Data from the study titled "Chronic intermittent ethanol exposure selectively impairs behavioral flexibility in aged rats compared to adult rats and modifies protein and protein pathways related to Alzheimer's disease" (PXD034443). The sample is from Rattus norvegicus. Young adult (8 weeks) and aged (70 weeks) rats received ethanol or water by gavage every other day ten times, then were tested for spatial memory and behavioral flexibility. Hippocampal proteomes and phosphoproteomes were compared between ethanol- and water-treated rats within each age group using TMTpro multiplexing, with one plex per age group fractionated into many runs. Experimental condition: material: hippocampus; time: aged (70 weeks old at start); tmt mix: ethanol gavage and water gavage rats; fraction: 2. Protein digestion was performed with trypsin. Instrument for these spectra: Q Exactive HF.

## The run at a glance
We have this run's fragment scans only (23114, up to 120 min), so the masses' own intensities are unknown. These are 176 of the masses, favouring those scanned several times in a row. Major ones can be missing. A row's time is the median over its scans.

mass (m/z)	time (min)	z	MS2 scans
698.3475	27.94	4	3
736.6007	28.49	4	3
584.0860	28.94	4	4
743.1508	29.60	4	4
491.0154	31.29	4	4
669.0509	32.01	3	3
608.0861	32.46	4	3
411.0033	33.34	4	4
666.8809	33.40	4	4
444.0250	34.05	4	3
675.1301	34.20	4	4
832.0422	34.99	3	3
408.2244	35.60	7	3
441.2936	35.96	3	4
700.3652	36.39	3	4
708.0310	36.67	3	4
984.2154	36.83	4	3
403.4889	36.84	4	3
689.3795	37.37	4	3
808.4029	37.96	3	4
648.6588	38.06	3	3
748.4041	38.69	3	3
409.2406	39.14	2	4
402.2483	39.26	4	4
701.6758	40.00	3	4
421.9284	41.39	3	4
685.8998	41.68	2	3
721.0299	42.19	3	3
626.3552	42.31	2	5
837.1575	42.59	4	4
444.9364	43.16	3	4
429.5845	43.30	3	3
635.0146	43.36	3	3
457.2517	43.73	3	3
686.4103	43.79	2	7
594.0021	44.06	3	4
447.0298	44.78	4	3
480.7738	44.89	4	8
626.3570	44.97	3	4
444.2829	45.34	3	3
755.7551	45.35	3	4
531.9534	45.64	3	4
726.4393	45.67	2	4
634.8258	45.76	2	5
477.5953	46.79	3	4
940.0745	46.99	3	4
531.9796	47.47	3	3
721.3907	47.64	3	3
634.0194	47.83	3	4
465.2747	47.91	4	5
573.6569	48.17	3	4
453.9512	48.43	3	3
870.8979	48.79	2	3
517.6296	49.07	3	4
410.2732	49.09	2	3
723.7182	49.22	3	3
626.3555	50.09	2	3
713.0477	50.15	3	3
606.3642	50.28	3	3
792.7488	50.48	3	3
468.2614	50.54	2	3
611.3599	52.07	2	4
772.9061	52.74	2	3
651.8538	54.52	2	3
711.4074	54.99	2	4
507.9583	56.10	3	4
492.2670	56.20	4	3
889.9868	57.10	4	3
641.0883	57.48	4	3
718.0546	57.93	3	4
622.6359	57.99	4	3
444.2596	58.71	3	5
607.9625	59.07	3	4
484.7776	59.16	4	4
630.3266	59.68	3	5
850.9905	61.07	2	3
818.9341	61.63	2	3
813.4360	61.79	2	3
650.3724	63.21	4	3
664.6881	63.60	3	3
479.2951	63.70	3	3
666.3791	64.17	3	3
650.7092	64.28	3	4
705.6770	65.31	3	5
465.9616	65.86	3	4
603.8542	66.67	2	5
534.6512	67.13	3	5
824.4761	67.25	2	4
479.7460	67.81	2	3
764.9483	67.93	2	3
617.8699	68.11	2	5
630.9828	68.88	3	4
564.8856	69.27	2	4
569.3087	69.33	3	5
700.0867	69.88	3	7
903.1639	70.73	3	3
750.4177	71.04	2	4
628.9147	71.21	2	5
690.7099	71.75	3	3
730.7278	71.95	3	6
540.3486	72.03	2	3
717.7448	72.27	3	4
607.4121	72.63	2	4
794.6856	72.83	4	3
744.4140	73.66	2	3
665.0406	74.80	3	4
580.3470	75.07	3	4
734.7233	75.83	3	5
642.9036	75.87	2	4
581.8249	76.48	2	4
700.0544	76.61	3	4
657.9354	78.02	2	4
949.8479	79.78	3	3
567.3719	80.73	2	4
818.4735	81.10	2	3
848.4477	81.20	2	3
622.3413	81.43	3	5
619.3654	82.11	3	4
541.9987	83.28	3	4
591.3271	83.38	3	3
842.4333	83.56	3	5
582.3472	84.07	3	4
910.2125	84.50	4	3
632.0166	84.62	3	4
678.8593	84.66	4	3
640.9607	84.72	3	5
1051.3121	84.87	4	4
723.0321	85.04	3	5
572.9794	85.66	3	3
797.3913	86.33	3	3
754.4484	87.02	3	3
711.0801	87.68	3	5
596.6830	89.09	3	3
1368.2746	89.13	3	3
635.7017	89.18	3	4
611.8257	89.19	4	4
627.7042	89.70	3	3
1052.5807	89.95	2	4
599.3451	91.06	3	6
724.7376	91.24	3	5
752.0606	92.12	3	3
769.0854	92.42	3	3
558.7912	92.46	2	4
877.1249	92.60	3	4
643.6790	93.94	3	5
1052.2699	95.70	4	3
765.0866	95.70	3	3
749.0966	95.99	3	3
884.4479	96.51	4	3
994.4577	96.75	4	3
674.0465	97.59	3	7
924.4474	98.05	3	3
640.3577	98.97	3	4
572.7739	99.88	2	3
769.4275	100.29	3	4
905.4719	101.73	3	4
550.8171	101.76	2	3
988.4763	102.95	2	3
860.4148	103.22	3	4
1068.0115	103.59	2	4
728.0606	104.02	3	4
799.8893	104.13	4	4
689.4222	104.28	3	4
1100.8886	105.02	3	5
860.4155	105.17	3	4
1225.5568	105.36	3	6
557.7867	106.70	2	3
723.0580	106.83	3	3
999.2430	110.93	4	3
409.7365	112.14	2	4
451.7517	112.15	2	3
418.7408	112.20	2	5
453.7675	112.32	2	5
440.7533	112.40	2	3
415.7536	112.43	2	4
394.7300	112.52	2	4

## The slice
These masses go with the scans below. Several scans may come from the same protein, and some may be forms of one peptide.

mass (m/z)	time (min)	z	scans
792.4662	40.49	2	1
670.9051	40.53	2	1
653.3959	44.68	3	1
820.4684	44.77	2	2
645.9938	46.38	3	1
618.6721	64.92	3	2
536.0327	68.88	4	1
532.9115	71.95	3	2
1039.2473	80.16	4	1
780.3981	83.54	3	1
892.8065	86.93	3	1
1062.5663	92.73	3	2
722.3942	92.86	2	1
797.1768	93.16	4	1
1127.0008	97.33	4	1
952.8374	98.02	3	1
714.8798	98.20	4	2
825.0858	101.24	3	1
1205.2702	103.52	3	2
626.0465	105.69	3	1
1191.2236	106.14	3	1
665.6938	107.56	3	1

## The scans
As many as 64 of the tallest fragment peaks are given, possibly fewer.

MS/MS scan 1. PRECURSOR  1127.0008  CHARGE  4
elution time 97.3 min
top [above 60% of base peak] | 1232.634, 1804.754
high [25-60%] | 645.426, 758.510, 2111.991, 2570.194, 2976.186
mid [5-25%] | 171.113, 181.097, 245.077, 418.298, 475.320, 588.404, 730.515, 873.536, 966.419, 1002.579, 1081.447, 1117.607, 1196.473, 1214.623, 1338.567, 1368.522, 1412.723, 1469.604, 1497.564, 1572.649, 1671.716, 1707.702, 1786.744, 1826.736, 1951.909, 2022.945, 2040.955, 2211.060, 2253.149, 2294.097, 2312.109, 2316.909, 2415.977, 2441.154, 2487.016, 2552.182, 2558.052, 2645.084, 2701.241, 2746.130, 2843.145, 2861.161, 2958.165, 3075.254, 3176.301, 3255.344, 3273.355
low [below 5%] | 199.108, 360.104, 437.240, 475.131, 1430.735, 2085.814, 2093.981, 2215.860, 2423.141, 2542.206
Identified fragments: y(8) (966.42) | y(9) (1081.45) | y(10) (1196.47) | y(12) (1368.52) | y(13) (1497.56) | y(15) (1707.70) | y(16) (1804.75) | y(19) (2215.86) | y(20) (2316.91) | y(21) (2415.98) | y(22) (2487.02) | y(23) (2558.05) | y(24) (2645.08) | y(25) (2746.13) | y(26) (2861.16) | y(27) (2976.19) | y(28) (3075.25) | y(29) (3176.30) | y(30) (3273.36) | b(1) (418.30) | b(2) (475.32) | b(3) (588.40) | b(4) (645.43) | b(5) (758.51) | b(6) (873.54) | b(7) (1002.58) | b(8) (1117.61) | b(9) (1232.63) | b(11) (1430.74) | b(21) (2441.15) | b(22) (2570.19) | b(23) (2701.24) | y(16)-H2O (1786.74) | y(26)-H2O (2843.15) | y(27)-H2O (2958.17) | y(30)-H2O (3255.34) | b(9)-H2O (1214.62) | b(11)-H2O (1412.72) | b(21)-H2O (2423.14) | b(22)-H2O (2552.18) | a(5) (730.52) | a(22) (2542.21) | int. GL (171.11) | int. PT-H2O (181.10) | int. PT (199.11) | int. DE (245.08) | int. DED (360.10) | int. PPLE (437.24) | int. DEDD (475.13)
Interpretation: [TMTpro]-LGLGIDEDDPTVDDTSAAVTEEMPPLEGDDDTSRMEEVD + a sodium ion in place of a proton (+21.982 Da) (site open)
Assignment confidence: probable
From: Heat shock protein HSP 90-alpha (Hsp90aa1, P82995)

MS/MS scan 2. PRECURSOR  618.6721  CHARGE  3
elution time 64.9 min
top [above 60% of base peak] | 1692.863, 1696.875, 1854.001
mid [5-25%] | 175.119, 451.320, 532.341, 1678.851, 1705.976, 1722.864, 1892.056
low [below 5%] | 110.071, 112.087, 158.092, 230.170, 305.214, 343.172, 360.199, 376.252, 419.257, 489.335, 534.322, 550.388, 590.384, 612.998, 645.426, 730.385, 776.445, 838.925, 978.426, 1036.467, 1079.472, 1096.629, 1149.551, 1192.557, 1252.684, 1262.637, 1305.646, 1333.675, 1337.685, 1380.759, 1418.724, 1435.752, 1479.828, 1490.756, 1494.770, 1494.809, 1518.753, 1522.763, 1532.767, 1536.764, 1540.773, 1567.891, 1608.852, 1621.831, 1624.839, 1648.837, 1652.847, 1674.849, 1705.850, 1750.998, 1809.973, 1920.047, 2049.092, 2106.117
Identified fragments: y(1) (175.12) | y(3) (360.20) | y(6) (730.39) | y(12) (1435.75) | b(1) (419.26) | b(2) (532.34) | b(3) (645.43) | b(8) (1252.68) | b(10) (1494.81) | b(11) (1608.85) | y(1)-NH3 (158.09) | y(3)-NH3 (343.17) | y(8)-NH3 (978.43) | y(9)-NH3 (1079.47) | y(10)-NH3 (1192.56) | y(11)-NH3 (1305.65) | y(12)-NH3 (1418.72) | p-NH3³⁺ (613.00) | p (1854.00) | immonium R-NH3 (112.09) | intact tag (305.21)
Interpretation: [TMTpro]-NILLTNEQLENAR plus a sodium ion in place of a proton (+21.982 Da), site not determined
Assignment confidence: uncertain
From: Sideroflexin-1 (Sfxn1, Q63965), if the peptide is right

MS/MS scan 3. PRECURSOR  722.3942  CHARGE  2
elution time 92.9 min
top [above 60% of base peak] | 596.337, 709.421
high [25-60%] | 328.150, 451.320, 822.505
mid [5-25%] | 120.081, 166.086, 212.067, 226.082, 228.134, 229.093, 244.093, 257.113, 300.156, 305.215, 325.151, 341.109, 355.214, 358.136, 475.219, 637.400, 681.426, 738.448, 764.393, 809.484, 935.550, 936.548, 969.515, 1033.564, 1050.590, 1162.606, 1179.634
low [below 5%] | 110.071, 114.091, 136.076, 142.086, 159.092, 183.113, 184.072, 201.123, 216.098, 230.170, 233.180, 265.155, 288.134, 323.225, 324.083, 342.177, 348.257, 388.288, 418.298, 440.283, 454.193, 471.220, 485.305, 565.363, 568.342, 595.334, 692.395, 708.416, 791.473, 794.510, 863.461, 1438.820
Identified fragments: y(1) (166.09) | y(2) (265.16) | b(2) (596.34) | b(3) (709.42) | b(4) (822.51) | b(5) (936.55) | b(6) (1050.59) | b(7) (1179.63) | b(3)-NH3 (692.40) | b(6)-NH3 (1033.56) | b(7)-NH3 (1162.61) | a(1) (440.28) | a(2) (568.34) | a(3) (681.43) | a(4) (794.51) | int. NE-CO (216.10) | int. NE-H2O (226.08) | int. LN (228.13) | int. NN (229.09) | int. NE (244.09) | int. LNN (342.18) | int. NNE (358.14) | int. LNNE (471.22) | immonium F (120.08) | immonium Y (136.08) | intact tag (305.22)
Interpretation: [TMTpro]-YQILNNEVF
Assignment confidence: secure
From: Cytoplasmic FMR1-interacting protein (Cyfip2, A0A0G2JT63)

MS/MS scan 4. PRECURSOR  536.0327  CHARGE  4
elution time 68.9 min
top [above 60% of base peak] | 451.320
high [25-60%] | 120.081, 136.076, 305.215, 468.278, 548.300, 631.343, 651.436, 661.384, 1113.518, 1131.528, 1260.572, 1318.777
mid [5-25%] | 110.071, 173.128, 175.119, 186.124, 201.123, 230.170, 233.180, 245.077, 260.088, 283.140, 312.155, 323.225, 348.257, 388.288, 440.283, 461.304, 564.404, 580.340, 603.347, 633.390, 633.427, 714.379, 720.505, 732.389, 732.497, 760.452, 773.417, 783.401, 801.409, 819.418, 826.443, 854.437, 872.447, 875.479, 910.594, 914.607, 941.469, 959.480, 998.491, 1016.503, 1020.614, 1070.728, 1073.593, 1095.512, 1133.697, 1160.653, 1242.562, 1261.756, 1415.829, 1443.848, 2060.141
Identified fragments: nothing assigned
Interpretation: unassigned

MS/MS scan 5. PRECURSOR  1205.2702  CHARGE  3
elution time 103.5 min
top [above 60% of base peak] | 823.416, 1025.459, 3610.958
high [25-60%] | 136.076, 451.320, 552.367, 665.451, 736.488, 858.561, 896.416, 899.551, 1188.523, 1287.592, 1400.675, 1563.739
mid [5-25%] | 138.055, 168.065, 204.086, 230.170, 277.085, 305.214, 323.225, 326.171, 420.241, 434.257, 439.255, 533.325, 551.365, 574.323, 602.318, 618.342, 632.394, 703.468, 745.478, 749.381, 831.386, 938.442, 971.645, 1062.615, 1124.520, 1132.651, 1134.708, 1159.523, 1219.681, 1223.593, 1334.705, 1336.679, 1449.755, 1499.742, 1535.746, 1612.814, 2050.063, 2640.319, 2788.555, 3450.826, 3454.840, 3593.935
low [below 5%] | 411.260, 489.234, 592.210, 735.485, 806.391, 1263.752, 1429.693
Identified fragments: y(1) (451.32) | y(2) (552.37) | y(3) (665.45) | y(4) (736.49) | y(5) (899.55) | y(6) (1062.62) | y(10) (1449.76) | y(11) (1612.81) | b(1) (434.26) | b(3) (618.34) | b(4) (749.38) | b(5) (896.42) | b(6) (1025.46) | b(7) (1188.52) | b(8) (1287.59) | b(9) (1400.68) | b(10) (1563.74) | b(7)-CH4SO (1124.52) | b(8)-CH4SO (1223.59) | b(9)-CH4SO (1336.68) | b(10)-CH4SO (1499.74) | a(10) (1535.75) | int. M[Oxidation]E (277.09) | int. PLD (326.17) | int. PLDL (439.26) | int. YPLD (489.23) | int. PSMM[Oxidation]E (592.21) | int. PLDLY (602.32) | immonium Y (136.08) | intact tag (305.21)
Interpretation: [TMTpro]-EPSMM[Oxidation]EYVLYPLDLYNDSAYYALTK[TMTpro]
Assignment confidence: secure
From: Cytoplasmic FMR1-interacting protein (Cyfip2, A0A0G2JT63)

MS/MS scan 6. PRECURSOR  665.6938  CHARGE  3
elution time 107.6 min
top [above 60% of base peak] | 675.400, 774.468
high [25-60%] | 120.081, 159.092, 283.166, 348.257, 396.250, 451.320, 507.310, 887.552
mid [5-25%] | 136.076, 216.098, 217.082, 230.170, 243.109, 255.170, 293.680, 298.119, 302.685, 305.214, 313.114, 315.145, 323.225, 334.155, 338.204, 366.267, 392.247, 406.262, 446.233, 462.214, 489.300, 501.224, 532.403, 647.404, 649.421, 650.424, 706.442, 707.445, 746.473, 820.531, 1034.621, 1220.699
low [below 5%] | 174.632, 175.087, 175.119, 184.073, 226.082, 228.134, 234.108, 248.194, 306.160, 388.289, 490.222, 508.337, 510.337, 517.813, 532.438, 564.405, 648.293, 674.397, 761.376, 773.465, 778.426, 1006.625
Identified fragments: y(2) (234.11) | b(1) (406.26) | b(2) (507.31) | b(4) (675.40) | b(5) (774.47) | b(6) (887.55) | b(7) (1034.62) | b(8) (1220.70) | y(2)-H2O (216.10) | y(2)-NH3 (217.08) | b(2)-H2O (489.30) | a(4) (647.40) | a(5) (746.47) | a(7) (1006.63) | int. IN (228.13) | int. NQ (243.11) | int. FW-CO (306.16) | int. WQ (315.15) | int. FW (334.16) | int. FWQ (462.21) | int. WQW (501.22) | int. FWQW (648.29) | immonium F (120.08) | immonium W (159.09) | intact tag (305.21)
Interpretation: [TMTpro]-TTPAVLFWQWINQS
Assignment confidence: secure
From: Sideroflexin-1 (Sfxn1, Q63965)

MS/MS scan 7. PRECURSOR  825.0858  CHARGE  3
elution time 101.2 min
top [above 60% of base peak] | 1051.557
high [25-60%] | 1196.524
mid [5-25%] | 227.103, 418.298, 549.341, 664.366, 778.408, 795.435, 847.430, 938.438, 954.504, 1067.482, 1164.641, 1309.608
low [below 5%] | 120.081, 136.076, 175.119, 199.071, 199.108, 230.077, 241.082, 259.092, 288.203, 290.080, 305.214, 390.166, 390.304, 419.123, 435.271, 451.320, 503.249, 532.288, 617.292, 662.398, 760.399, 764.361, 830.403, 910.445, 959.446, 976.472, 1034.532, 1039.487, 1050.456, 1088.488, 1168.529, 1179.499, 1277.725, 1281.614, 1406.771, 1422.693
Identified fragments: y(1) (175.12) | y(2) (288.20) | y(3) (435.27) | y(5) (662.40) | y(7) (954.50) | y(8) (1051.56) | y(9) (1164.64) | y(10) (1277.73) | y(11) (1406.77) | b(1) (418.30) | b(2) (549.34) | b(3) (664.37) | b(4) (778.41) | b(5) (938.44) | b(6) (1067.48) | b(7) (1196.52) | b(8) (1309.61) | b(9) (1422.69) | y(4)-NH3 (532.29) | y(8)-NH3 (1034.53) | b(4)-H2O (760.40) | b(6)-NH3 (1050.46) | b(7)-NH3 (1179.50) | a(1) (390.30) | a(5) (910.45) | a(6) (1039.49) | a(7) (1168.53) | a(8) (1281.61) | int. PE-CO (199.11) | int. PE (227.10) | int. DN (230.08) | int. EE-H2O (241.08) | int. EE (259.09) | int. C[Carbamidomethyl]E (290.08) | int. PEY (390.17) | int. C[Carbamidomethyl]EE (419.12) | int. IPEY (503.25) | int. PEYLN (617.29) | int. PEYLNF (764.36) | immonium F (120.08) | immonium Y (136.08) | intact tag (305.21)
Interpretation: [TMTpro]-IMDNC[Carbamidomethyl]EELIPEYLNFIR
Assignment confidence: secure
From: Heat shock protein HSP 90-alpha (Hsp90aa1, P82995)

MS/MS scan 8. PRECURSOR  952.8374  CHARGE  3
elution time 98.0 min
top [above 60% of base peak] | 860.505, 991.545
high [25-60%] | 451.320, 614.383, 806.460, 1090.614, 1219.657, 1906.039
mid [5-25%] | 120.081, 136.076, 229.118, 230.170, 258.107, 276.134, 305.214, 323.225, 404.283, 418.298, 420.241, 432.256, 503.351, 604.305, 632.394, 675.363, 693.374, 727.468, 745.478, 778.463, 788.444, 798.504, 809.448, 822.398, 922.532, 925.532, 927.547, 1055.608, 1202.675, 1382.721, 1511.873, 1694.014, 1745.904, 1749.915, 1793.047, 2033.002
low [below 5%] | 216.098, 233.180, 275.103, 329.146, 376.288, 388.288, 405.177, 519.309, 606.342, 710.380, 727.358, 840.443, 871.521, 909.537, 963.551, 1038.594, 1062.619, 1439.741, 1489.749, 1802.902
Identified fragments: y(1) (451.32) | y(2) (614.38) | y(3) (727.47) | y(4) (798.50) | y(5) (927.55) | y(6) (1055.61) | y(7) (1202.68) | b(1) (404.28) | b(2) (503.35) | b(3) (632.39) | b(4) (745.48) | b(5) (860.51) | b(6) (991.55) | b(7) (1090.61) | b(8) (1219.66) | b(9) (1382.72) | b(10) (1439.74) | y(5)-H2O (909.54) | a(1) (376.29) | a(6) (963.55) | a(7) (1062.62) | int. SQ (216.10) | int. VE (229.12) | int. QE (258.11) | int. QF (276.13) | int. QEA (329.15) | int. FQE (405.18) | immonium F (120.08) | immonium Y (136.08) | intact tag (305.21)
Interpretation: [TMTpro]-VVELDMVEYGSQFQEALYK[TMTpro]
Assignment confidence: secure
From: Glutaredoxin-2, mitochondrial (Glrx2, Q6AXW1)

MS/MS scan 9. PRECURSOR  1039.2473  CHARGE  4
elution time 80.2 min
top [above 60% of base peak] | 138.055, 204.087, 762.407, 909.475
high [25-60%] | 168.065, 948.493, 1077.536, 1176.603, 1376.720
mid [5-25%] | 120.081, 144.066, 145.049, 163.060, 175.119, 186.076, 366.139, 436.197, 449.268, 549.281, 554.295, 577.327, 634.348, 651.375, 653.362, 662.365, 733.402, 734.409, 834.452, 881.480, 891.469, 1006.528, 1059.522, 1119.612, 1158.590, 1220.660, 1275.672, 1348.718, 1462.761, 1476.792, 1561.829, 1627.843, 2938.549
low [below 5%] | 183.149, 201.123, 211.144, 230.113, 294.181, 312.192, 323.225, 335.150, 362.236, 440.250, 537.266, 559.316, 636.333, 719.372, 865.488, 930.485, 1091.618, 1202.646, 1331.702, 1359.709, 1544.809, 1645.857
Identified fragments: nothing assigned
Interpretation: no confident match

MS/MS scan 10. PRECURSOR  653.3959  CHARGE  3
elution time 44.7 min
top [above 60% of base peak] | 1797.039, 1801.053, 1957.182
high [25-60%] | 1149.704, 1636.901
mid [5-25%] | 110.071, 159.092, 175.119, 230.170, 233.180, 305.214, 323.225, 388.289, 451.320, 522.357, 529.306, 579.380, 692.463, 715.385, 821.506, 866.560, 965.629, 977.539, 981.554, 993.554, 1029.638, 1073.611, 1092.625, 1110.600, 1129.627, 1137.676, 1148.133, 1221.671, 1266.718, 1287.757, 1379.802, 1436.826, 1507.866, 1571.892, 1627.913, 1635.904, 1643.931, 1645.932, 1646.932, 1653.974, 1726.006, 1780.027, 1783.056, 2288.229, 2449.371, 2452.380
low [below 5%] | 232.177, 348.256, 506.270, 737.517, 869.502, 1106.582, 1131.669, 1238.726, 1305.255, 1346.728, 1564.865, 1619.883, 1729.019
Identified fragments: y(1) (451.32) | y(2) (522.36) | y(3) (579.38) | y(4) (692.46) | y(5) (821.51) | y(7) (993.55) | y(8) (1092.63) | y(9) (1221.67) | b(1) (737.52) | b(2) (866.56) | b(3) (965.63) | b(5) (1137.68) | b(6) (1266.72) | b(7) (1379.80) | b(8) (1436.83) | b(9) (1507.87) | a(6) (1238.73) | intact tag (305.21)
Interpretation: [TMTpro]-K[TMTpro]EVGDELGAK[TMTpro]
Assignment confidence: secure
From: Lon protease homolog, mitochondrial (Lonp1, Q924S5)

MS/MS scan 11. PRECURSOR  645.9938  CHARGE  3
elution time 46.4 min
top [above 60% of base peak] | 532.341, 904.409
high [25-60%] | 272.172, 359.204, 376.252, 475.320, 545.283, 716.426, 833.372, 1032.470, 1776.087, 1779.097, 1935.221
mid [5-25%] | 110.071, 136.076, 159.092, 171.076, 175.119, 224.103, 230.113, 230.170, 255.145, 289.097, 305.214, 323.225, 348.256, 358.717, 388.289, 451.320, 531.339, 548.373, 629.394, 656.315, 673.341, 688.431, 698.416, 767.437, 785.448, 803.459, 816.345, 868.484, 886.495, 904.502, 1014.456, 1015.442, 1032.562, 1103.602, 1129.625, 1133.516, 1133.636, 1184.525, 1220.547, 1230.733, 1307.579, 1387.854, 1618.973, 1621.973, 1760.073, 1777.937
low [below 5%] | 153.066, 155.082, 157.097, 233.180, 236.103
Identified fragments: y(1) (175.12) | y(2) (272.17) | y(3) (359.20) | y(4) (545.28) | y(5) (673.34) | y(6) (833.37) | y(7) (904.41) | y(8) (1032.47) | y(9) (1133.52) | y(10) (1220.55) | y(11) (1307.58) | b(1) (376.25) | b(2) (475.32) | b(3) (532.34) | b(4) (629.39) | b(5) (716.43) | b(6) (803.46) | b(7) (904.50) | b(8) (1032.56) | b(9) (1103.60) | y(2)-NH3 (255.15) | y(5)-NH3 (656.32) | y(6)-NH3 (816.35) | y(8)-H2O (1014.46) | y(8)-NH3 (1015.44) | b(5)-H2O (698.42) | b(6)-H2O (785.45) | b(7)-H2O (886.50) | a(1) (348.26) | a(5) (688.43) | int. GP (155.08) | int. VG (157.10) | int. TQ (230.11) | int. C[Carbamidomethyl]Q (289.10) | immonium W (159.09) | intact tag (305.21)
Interpretation: [TMTpro]-AVGPSSTQAC[Carbamidomethyl]QWSPR
Assignment confidence: secure
From: Cytoplasmic FMR1-interacting protein (Cyfip2, A0A0G2JT63)

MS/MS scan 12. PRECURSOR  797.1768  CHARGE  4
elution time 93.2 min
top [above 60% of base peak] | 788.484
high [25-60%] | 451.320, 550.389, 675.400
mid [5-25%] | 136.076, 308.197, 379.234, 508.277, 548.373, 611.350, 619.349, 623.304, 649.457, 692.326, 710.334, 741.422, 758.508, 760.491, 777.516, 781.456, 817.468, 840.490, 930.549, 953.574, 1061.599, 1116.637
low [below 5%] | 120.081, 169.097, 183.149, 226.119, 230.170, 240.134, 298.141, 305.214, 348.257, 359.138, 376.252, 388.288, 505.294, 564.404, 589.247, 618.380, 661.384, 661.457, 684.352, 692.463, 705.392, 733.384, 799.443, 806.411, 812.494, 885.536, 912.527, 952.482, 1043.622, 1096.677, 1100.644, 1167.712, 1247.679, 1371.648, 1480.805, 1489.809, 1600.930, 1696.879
Identified fragments: y(1) (451.32) | y(2) (564.40) | y(3) (692.46) | y(11) (1696.88) | b(4) (741.42) | b(5) (840.49) | b(6) (953.57) | b(7) (1116.64) | b(8) (1247.68) | b(10) (1489.81) | a(5) (812.49) | immonium Y (136.08) | intact tag (305.21)
Interpretation: [TMTpro]-HGLEVIYMIEPIDEYC[Carbamidomethyl]VQQLK[TMTpro]
Assignment confidence: probable
From: Heat shock protein HSP 90-alpha (Hsp90aa1, P82995)
Probable co-eluting peptide: [TMTpro]-AELGLPPLAEDSIQVVK[TMTpro]/3 at m/z 796.47, with b(2) (505.29) | y(2) (550.39) | b(3) (618.38) | y(3) (649.46) | b(4) (675.40) | y(4) (777.52) | b(5) (788.48) | b(6) (885.54)

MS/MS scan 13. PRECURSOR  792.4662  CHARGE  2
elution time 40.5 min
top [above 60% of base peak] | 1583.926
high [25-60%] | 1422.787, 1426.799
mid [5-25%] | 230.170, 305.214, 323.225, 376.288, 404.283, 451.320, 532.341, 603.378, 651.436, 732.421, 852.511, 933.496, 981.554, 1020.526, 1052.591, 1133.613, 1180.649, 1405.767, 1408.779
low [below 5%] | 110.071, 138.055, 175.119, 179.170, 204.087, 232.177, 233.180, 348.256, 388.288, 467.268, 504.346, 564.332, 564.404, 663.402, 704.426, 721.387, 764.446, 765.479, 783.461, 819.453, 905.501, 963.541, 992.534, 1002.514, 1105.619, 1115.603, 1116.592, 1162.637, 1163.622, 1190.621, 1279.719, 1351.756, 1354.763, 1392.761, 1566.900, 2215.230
Identified fragments: y(1) (451.32) | y(2) (564.40) | y(3) (651.44) | y(4) (765.48) | y(5) (852.51) | y(6) (981.55) | y(7) (1052.59) | y(8) (1180.65) | b(1) (404.28) | b(2) (532.34) | b(3) (603.38) | b(4) (732.42) | b(5) (819.45) | b(6) (933.50) | b(7) (1020.53) | b(8) (1133.61) | y(6)-H2O (963.54) | y(8)-H2O (1162.64) | y(8)-NH3 (1163.62) | b(7)-H2O (1002.51) | b(8)-H2O (1115.60) | b(8)-NH3 (1116.59) | a(1) (376.29) | a(2) (504.35) | a(4) (704.43) | a(6) (905.50) | a(7) (992.53) | a(8) (1105.62) | p-H2O²⁺ (783.46) | p (1583.93) | intact tag (305.21)
Interpretation: [TMTpro]-VQAESNSIK[TMTpro]
Assignment confidence: secure
From: Fibronectin type III domain containing 3a (Fndc3a, A0A8I6AXU9)

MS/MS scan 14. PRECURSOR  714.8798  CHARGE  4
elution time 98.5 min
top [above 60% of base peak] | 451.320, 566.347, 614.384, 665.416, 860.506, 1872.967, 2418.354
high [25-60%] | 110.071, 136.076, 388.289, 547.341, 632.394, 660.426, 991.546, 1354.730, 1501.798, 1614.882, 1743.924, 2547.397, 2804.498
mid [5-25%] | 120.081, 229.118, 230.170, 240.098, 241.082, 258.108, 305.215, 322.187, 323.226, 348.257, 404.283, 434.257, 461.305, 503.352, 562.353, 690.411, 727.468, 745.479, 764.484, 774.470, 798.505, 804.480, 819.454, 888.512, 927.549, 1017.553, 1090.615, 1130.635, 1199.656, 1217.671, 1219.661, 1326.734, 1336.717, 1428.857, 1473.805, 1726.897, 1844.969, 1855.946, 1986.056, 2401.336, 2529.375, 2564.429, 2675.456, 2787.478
Same neutral mass as scan 8, in a different charge state and at about the same time. Shared peaks include that scan's b(6), b(7), b(8), y(1), y(2), y(3), y(4) and y(5).
Identified fragments: y(1) (451.32) | y(2) (614.38) | y(3) (727.47) | y(4) (798.51) | y(5) (927.55) | b(1) (404.28) | b(2) (503.35) | b(3) (632.39) | b(4) (745.48) | b(5) (860.51) | b(6) (991.55) | b(7) (1090.62) | b(8) (1219.66) | immonium F (120.08) | immonium Y (136.08) | intact tag (305.22)
Interpretation: [TMTpro]-VVELDMVEYGSQFQEALYK[TMTpro]
Assignment confidence: secure
From: Glutaredoxin-2, mitochondrial (Glrx2, Q6AXW1)

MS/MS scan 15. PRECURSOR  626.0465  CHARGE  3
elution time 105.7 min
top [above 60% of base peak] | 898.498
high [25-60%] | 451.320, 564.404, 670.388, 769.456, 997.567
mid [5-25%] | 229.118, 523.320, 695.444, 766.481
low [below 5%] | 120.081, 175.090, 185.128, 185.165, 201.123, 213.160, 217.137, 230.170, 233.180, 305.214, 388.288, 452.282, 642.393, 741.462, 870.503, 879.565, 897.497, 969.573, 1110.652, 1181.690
Identified fragments: y(1) (451.32) | y(2) (564.40) | y(3) (695.44) | y(4) (766.48) | y(5) (879.57) | b(1) (452.28) | b(2) (523.32) | b(3) (670.39) | b(4) (769.46) | b(5) (898.50) | b(6) (997.57) | b(7) (1110.65) | b(8) (1181.69) | a(3) (642.39) | a(4) (741.46) | a(5) (870.50) | a(6) (969.57) | int. IA (185.13) | int. VI-CO (185.17) | int. VE-CO (201.12) | int. VI (213.16) | int. VE (229.12) | immonium F (120.08) | intact tag (305.21)
Interpretation: [TMTpro]-FAFVEVIAMIK[TMTpro]
Assignment confidence: secure
From: Cytoplasmic FMR1-interacting protein (Cyfip2, A0A0G2JT63)

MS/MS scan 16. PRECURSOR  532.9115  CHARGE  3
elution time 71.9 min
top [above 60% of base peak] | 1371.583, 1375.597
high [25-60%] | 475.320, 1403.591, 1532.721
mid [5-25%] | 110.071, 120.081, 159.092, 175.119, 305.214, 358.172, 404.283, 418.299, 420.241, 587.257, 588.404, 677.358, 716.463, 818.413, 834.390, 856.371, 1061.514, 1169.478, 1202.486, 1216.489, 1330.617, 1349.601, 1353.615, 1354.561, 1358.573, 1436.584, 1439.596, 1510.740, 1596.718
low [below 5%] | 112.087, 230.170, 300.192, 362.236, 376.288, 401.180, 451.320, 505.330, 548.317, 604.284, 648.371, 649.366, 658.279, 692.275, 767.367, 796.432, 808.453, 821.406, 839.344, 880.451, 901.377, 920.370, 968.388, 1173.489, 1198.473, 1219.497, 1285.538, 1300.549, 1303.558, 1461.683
Identified fragments: nothing assigned
Interpretation: not identified

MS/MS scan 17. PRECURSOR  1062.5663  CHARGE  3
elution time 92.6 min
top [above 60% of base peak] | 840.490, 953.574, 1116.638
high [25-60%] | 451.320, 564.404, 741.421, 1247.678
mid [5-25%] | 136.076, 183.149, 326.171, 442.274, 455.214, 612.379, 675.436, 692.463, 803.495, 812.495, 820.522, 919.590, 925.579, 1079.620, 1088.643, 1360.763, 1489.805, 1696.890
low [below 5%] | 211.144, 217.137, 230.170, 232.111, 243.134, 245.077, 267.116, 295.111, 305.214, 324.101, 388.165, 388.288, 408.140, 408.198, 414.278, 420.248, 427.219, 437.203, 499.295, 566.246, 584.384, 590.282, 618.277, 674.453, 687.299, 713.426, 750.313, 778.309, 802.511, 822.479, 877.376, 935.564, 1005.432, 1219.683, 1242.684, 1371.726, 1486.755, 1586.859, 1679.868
The same neutral mass as scan 12, in a different charge state. Recurring here: scan 12's b(6), b(7), b(8), b(10), y(1), y(2), y(3) and y(11).
Identified fragments: y(1) (451.32) | y(2) (564.40) | y(3) (692.46) | y(4) (820.52) | y(5) (919.59) | y(6) (1079.62) | y(7) (1242.68) | y(8) (1371.73) | y(9) (1486.76) | y(11) (1696.89) | b(1) (442.27) | b(2) (499.30) | b(3) (612.38) | b(4) (741.42) | b(5) (840.49) | b(6) (953.57) | b(7) (1116.64) | b(8) (1247.68) | b(9) (1360.76) | b(10) (1489.81) | b(11) (1586.86) | y(3)-H2O (674.45) | y(3)-NH3 (675.44) | y(4)-H2O (802.51) | y(4)-NH3 (803.50) | y(11)-NH3 (1679.87) | b(5)-H2O (822.48) | b(6)-H2O (935.56) | a(1) (414.28) | a(3) (584.38) | a(4) (713.43) | a(5) (812.50) | a(6) (925.58) | a(7) (1088.64) | a(8) (1219.68) | int. PI-CO (183.15) | int. PI (211.14) | int. LE (243.13) | int. DE (245.08) | int. YM-CO (267.12) | int. YM (295.11) | int. YC[Carbamidomethyl] (324.10) | int. PID (326.17) | int. C[Carbamidomethyl]VQ (388.17) | int. DEY (408.14) | int. IYM (408.20) | int. EPID (455.21) | int. PIDEY (618.28) | int. PIDEYC[Carbamidomethyl] (778.31) | immonium Y (136.08) | intact tag (305.21)
Interpretation: [TMTpro]-HGLEVIYMIEPIDEYC[Carbamidomethyl]VQQLK[TMTpro]
Assignment confidence: secure
From: Heat shock protein HSP 90-alpha (Hsp90aa1, P82995)

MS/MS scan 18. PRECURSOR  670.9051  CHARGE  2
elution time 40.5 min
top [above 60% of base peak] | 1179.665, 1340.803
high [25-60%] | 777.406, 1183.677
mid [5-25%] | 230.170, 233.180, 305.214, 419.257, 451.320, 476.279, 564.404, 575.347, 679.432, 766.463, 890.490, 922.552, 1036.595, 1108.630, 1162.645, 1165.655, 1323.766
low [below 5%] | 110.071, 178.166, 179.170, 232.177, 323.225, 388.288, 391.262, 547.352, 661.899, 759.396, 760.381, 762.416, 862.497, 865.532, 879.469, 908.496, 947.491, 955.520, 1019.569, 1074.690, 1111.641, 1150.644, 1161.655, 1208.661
Identified fragments: y(1) (451.32) | y(2) (564.40) | y(3) (679.43) | y(4) (766.46) | y(5) (865.53) | y(6) (922.55) | b(1) (419.26) | b(2) (476.28) | b(3) (575.35) | b(5) (777.41) | b(6) (890.49) | b(5)-H2O (759.40) | b(5)-NH3 (760.38) | a(1) (391.26) | a(3) (547.35) | a(6) (862.50) | p-H2O²⁺ (661.90) | p (1340.80) | intact tag (305.21)
Interpretation: [TMTpro]-NGVSDIK[TMTpro]
Assignment confidence: secure
From: cAMP-dependent protein kinase catalytic subunit beta (Prkacb, P68182)

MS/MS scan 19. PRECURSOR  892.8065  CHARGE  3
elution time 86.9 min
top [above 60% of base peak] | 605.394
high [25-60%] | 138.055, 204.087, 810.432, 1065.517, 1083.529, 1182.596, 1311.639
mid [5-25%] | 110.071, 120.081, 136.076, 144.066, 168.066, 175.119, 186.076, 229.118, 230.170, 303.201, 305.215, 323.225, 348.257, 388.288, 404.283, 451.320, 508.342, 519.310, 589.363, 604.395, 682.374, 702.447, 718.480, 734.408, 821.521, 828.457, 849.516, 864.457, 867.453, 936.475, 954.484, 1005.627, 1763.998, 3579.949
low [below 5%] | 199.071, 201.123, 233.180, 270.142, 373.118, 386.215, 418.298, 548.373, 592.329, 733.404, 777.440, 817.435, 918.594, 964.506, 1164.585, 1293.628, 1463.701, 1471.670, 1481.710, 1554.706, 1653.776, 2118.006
Identified fragments: y(1) (451.32) | y(2) (508.34) | y(3) (605.39) | y(3)²⁺ (303.20) | y(4) (718.48) | y(6) (918.59) | y(7) (1005.63) | b(2) (519.31) | b(3) (682.37) | b(4) (810.43) | b(5) (867.45) | b(6) (954.48) | b(7) (1083.53) | b(8) (1182.60) | b(9) (1311.64) | b(10) (1471.67) | b(6)-H2O (936.48) | b(7)-H2O (1065.52) | b(8)-H2O (1164.59) | b(9)-H2O (1293.63) | b(11)-H2O (1554.71) | b(12)-H2O (1653.78) | int. TV (201.12) | int. EV (229.12) | immonium Y (136.08) | intact tag (305.22)
Interpretation: [TMTpro]-DVYQGSEVEC[Carbamidomethyl]TVSSLLPGK[TMTpro]
Assignment confidence: secure
From: Fibronectin type III domain containing 3a (Fndc3a, A0A8I6AXU9)

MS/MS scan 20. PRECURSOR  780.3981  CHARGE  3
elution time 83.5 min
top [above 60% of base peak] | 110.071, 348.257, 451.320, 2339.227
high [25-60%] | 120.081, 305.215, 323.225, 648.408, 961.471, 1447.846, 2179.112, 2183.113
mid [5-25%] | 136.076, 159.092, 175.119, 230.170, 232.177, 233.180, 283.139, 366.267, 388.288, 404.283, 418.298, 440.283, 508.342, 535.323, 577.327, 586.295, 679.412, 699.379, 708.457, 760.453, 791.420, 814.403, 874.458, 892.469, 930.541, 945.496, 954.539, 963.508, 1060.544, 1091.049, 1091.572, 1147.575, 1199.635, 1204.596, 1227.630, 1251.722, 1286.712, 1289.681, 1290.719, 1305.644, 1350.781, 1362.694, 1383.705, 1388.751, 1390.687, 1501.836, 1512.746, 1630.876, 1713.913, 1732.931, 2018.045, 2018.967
Identified fragments: y(1) (175.12) | y(5) (586.30) | y(6) (699.38) | y(7) (814.40) | y(8) (961.47) | y(9) (1060.54) | y(10) (1147.58) | y(11) (1204.60) | y(12) (1305.64) | b(4) (577.33) | b(6) (791.42) | b(7) (892.47) | b(8) (963.51) | b(7)-H2O (874.46) | b(8)-H2O (945.50) | immonium F (120.08) | intact tag (305.22)
Interpretation: [TMTpro]-GTGGVDTAATGSVFDIS[Dehydrated]NLDR
Assignment confidence: uncertain
Could also be: [TMTpro]-GTGGVDTAATGSVFDISNLD[Dehydrated]R - outside chance
The fragments leave the site open.
From: a variant or close relative of Creatine kinase U-type, mitochondrial (Ckmt1, P25809)

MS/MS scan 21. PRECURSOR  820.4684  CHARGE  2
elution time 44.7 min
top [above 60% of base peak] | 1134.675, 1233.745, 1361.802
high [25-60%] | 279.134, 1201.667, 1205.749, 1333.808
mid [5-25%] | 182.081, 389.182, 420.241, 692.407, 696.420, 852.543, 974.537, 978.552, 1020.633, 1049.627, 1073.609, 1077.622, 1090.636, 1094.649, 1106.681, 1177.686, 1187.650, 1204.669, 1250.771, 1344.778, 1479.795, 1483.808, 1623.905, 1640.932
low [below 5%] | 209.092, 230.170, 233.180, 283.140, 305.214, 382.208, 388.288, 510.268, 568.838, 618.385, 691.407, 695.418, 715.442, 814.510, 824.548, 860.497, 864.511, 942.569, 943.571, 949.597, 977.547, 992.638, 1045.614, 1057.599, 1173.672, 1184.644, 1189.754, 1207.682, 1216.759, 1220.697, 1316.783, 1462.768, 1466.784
Identified fragments: y(1) (182.08) | y(2) (279.13) | y(8) (1220.70) | b(1) (420.24) | b(2) (852.54) | b(3) (949.60) | b(4) (1020.63) | b(5) (1134.68) | b(6) (1233.75) | b(7) (1361.80) | y(3)-H2O (389.18) | b(7)-NH3 (1344.78) | a(2) (824.55) | a(4) (992.64) | a(5) (1106.68) | a(6) (1205.75) | a(7) (1333.81) | int. PAN (283.14) | int. PANV (382.21) | int. PANVQ (510.27) | int. K[TMTpro]PAN (715.44) | intact tag (305.21)
Interpretation: [TMTpro]-DK[TMTpro]PANVQPY
Assignment confidence: secure
From: Cytoplasmic FMR1-interacting protein (Cyfip2, A0A0G2JT63)

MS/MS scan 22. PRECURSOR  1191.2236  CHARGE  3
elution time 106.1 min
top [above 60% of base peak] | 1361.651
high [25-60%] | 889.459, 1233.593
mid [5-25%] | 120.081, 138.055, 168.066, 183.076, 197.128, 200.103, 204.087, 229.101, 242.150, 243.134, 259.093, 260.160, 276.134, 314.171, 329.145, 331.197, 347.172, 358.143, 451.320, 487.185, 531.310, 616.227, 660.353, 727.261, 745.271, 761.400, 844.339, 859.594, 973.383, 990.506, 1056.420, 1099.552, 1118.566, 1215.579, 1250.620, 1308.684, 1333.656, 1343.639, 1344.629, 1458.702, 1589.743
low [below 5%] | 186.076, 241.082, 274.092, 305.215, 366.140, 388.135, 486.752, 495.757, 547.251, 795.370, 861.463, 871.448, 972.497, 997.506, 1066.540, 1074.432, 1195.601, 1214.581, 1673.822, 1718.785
Identified fragments: y(2) (260.16) | y(3) (331.20) | b(2) (531.31) | b(3) (660.35) | b(4) (761.40) | b(5) (889.46) | b(6) (990.51) | b(7) (1118.57) | b(8) (1233.59) | b(9) (1361.65) | b(10) (1458.70) | b(11) (1589.74) | b(12) (1718.79) | y(2)-H2O (242.15) | y(2)-NH3 (243.13) | y(3)-NH3 (314.17) | b(5)-H2O (871.45) | b(6)-H2O (972.50) | b(8)-H2O (1215.58) | b(9)-H2O (1343.64) | b(9)-NH3 (1344.63) | a(5) (861.46) | a(9) (1333.66) | int. QA (200.10) | int. PM (229.10) | int. EE-H2O (241.08) | int. EE (259.09) | int. FQ (276.13) | int. QAE (329.15) | int. AFQ (347.17) | int. PME (358.14) | int. EEE (388.14) | int. PMEE (487.19) | int. PMEEE (616.23) | int. PMEEEE (745.27) | immonium F (120.08) | intact tag (305.22)
Interpretation: [TMTpro]-PEETQTQDQPMEEEEVETFAFQAEIAQL
Assignment confidence: probable
From: Heat shock protein HSP 90-alpha (Hsp90aa1, P82995)

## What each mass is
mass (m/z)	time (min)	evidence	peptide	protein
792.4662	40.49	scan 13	[TMTpro]-VQAESNSIK[TMTpro]	Fndc3a
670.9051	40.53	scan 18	[TMTpro]-NGVSDIK[TMTpro]	Prkacb
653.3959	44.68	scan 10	[TMTpro]-K[TMTpro]EVGDELGAK[TMTpro]	Lonp1
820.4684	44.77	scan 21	[TMTpro]-DK[TMTpro]PANVQPY	Cyfip2
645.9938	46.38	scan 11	[TMTpro]-AVGPSSTQAC[Carbamidomethyl]QWSPR	Cyfip2
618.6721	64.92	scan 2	[TMTpro]-NILLTNEQLENAR, carrying a sodium ion in place of a proton (+21.982 Da) at an undetermined site (only a guess)	Sfxn1, if the peptide is right
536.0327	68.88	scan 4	no label	-
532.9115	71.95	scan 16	no label	-
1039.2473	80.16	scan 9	no label	-
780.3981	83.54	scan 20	[TMTpro]-GTGGVDTAATGSVFDIS[Dehydrated]NLDR (site uncertain)	a variant or close relative of Ckmt1
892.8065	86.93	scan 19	[TMTpro]-DVYQGSEVEC[Carbamidomethyl]TVSSLLPGK[TMTpro]	Fndc3a
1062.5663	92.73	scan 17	[TMTpro]-HGLEVIYMIEPIDEYC[Carbamidomethyl]VQQLK[TMTpro]	Hsp90aa1
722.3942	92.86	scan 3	[TMTpro]-YQILNNEVF	Cyfip2
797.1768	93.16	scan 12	[TMTpro]-HGLEVIYMIEPIDEYC[Carbamidomethyl]VQQLK[TMTpro]	Hsp90aa1
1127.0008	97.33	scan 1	[TMTpro]-LGLGIDEDDPTVDDTSAAVTEEMPPLEGDDDTSRMEEVD with a sodium ion in place of a proton (+21.982 Da) (unlocalised)	Hsp90aa1
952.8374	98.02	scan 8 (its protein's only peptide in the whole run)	[TMTpro]-VVELDMVEYGSQFQEALYK[TMTpro]	Glrx2 (rests on one peptide)
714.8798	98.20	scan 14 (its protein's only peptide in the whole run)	[TMTpro]-VVELDMVEYGSQFQEALYK[TMTpro]	Glrx2 (rests on one peptide)
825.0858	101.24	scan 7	[TMTpro]-IMDNC[Carbamidomethyl]EELIPEYLNFIR	Hsp90aa1
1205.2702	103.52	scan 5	[TMTpro]-EPSMM[Oxidation]EYVLYPLDLYNDSAYYALTK[TMTpro]	Cyfip2
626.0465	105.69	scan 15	[TMTpro]-FAFVEVIAMIK[TMTpro]	Cyfip2
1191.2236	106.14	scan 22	[TMTpro]-PEETQTQDQPMEEEEVETFAFQAEIAQL	Hsp90aa1
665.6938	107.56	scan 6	[TMTpro]-TTPAVLFWQWINQS	Sfxn1

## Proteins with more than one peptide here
- Scans 1, 7, 12, 17 and 22: 4 peptides of Heat shock protein HSP 90-alpha (Hsp90aa1, P82995). These scans cover residues 2-29, 371-387, 515-535 and 695-733 of its 733 residues.
- Scans 3, 5, 11, 15 and 21: 5 peptides of Cytoplasmic FMR1-interacting protein (Cyfip2, A0A0G2JT63). These scans cover residues 448-458, 550-564, 681-705, 902-910 and 1235-1243 of its 1278 residues.
- Scans 13 and 19: 2 peptides of Fibronectin type III domain containing 3a (Fndc3a, A0A8I6AXU9). These scans cover residues 367-375 and 731-749 of its 1218 residues.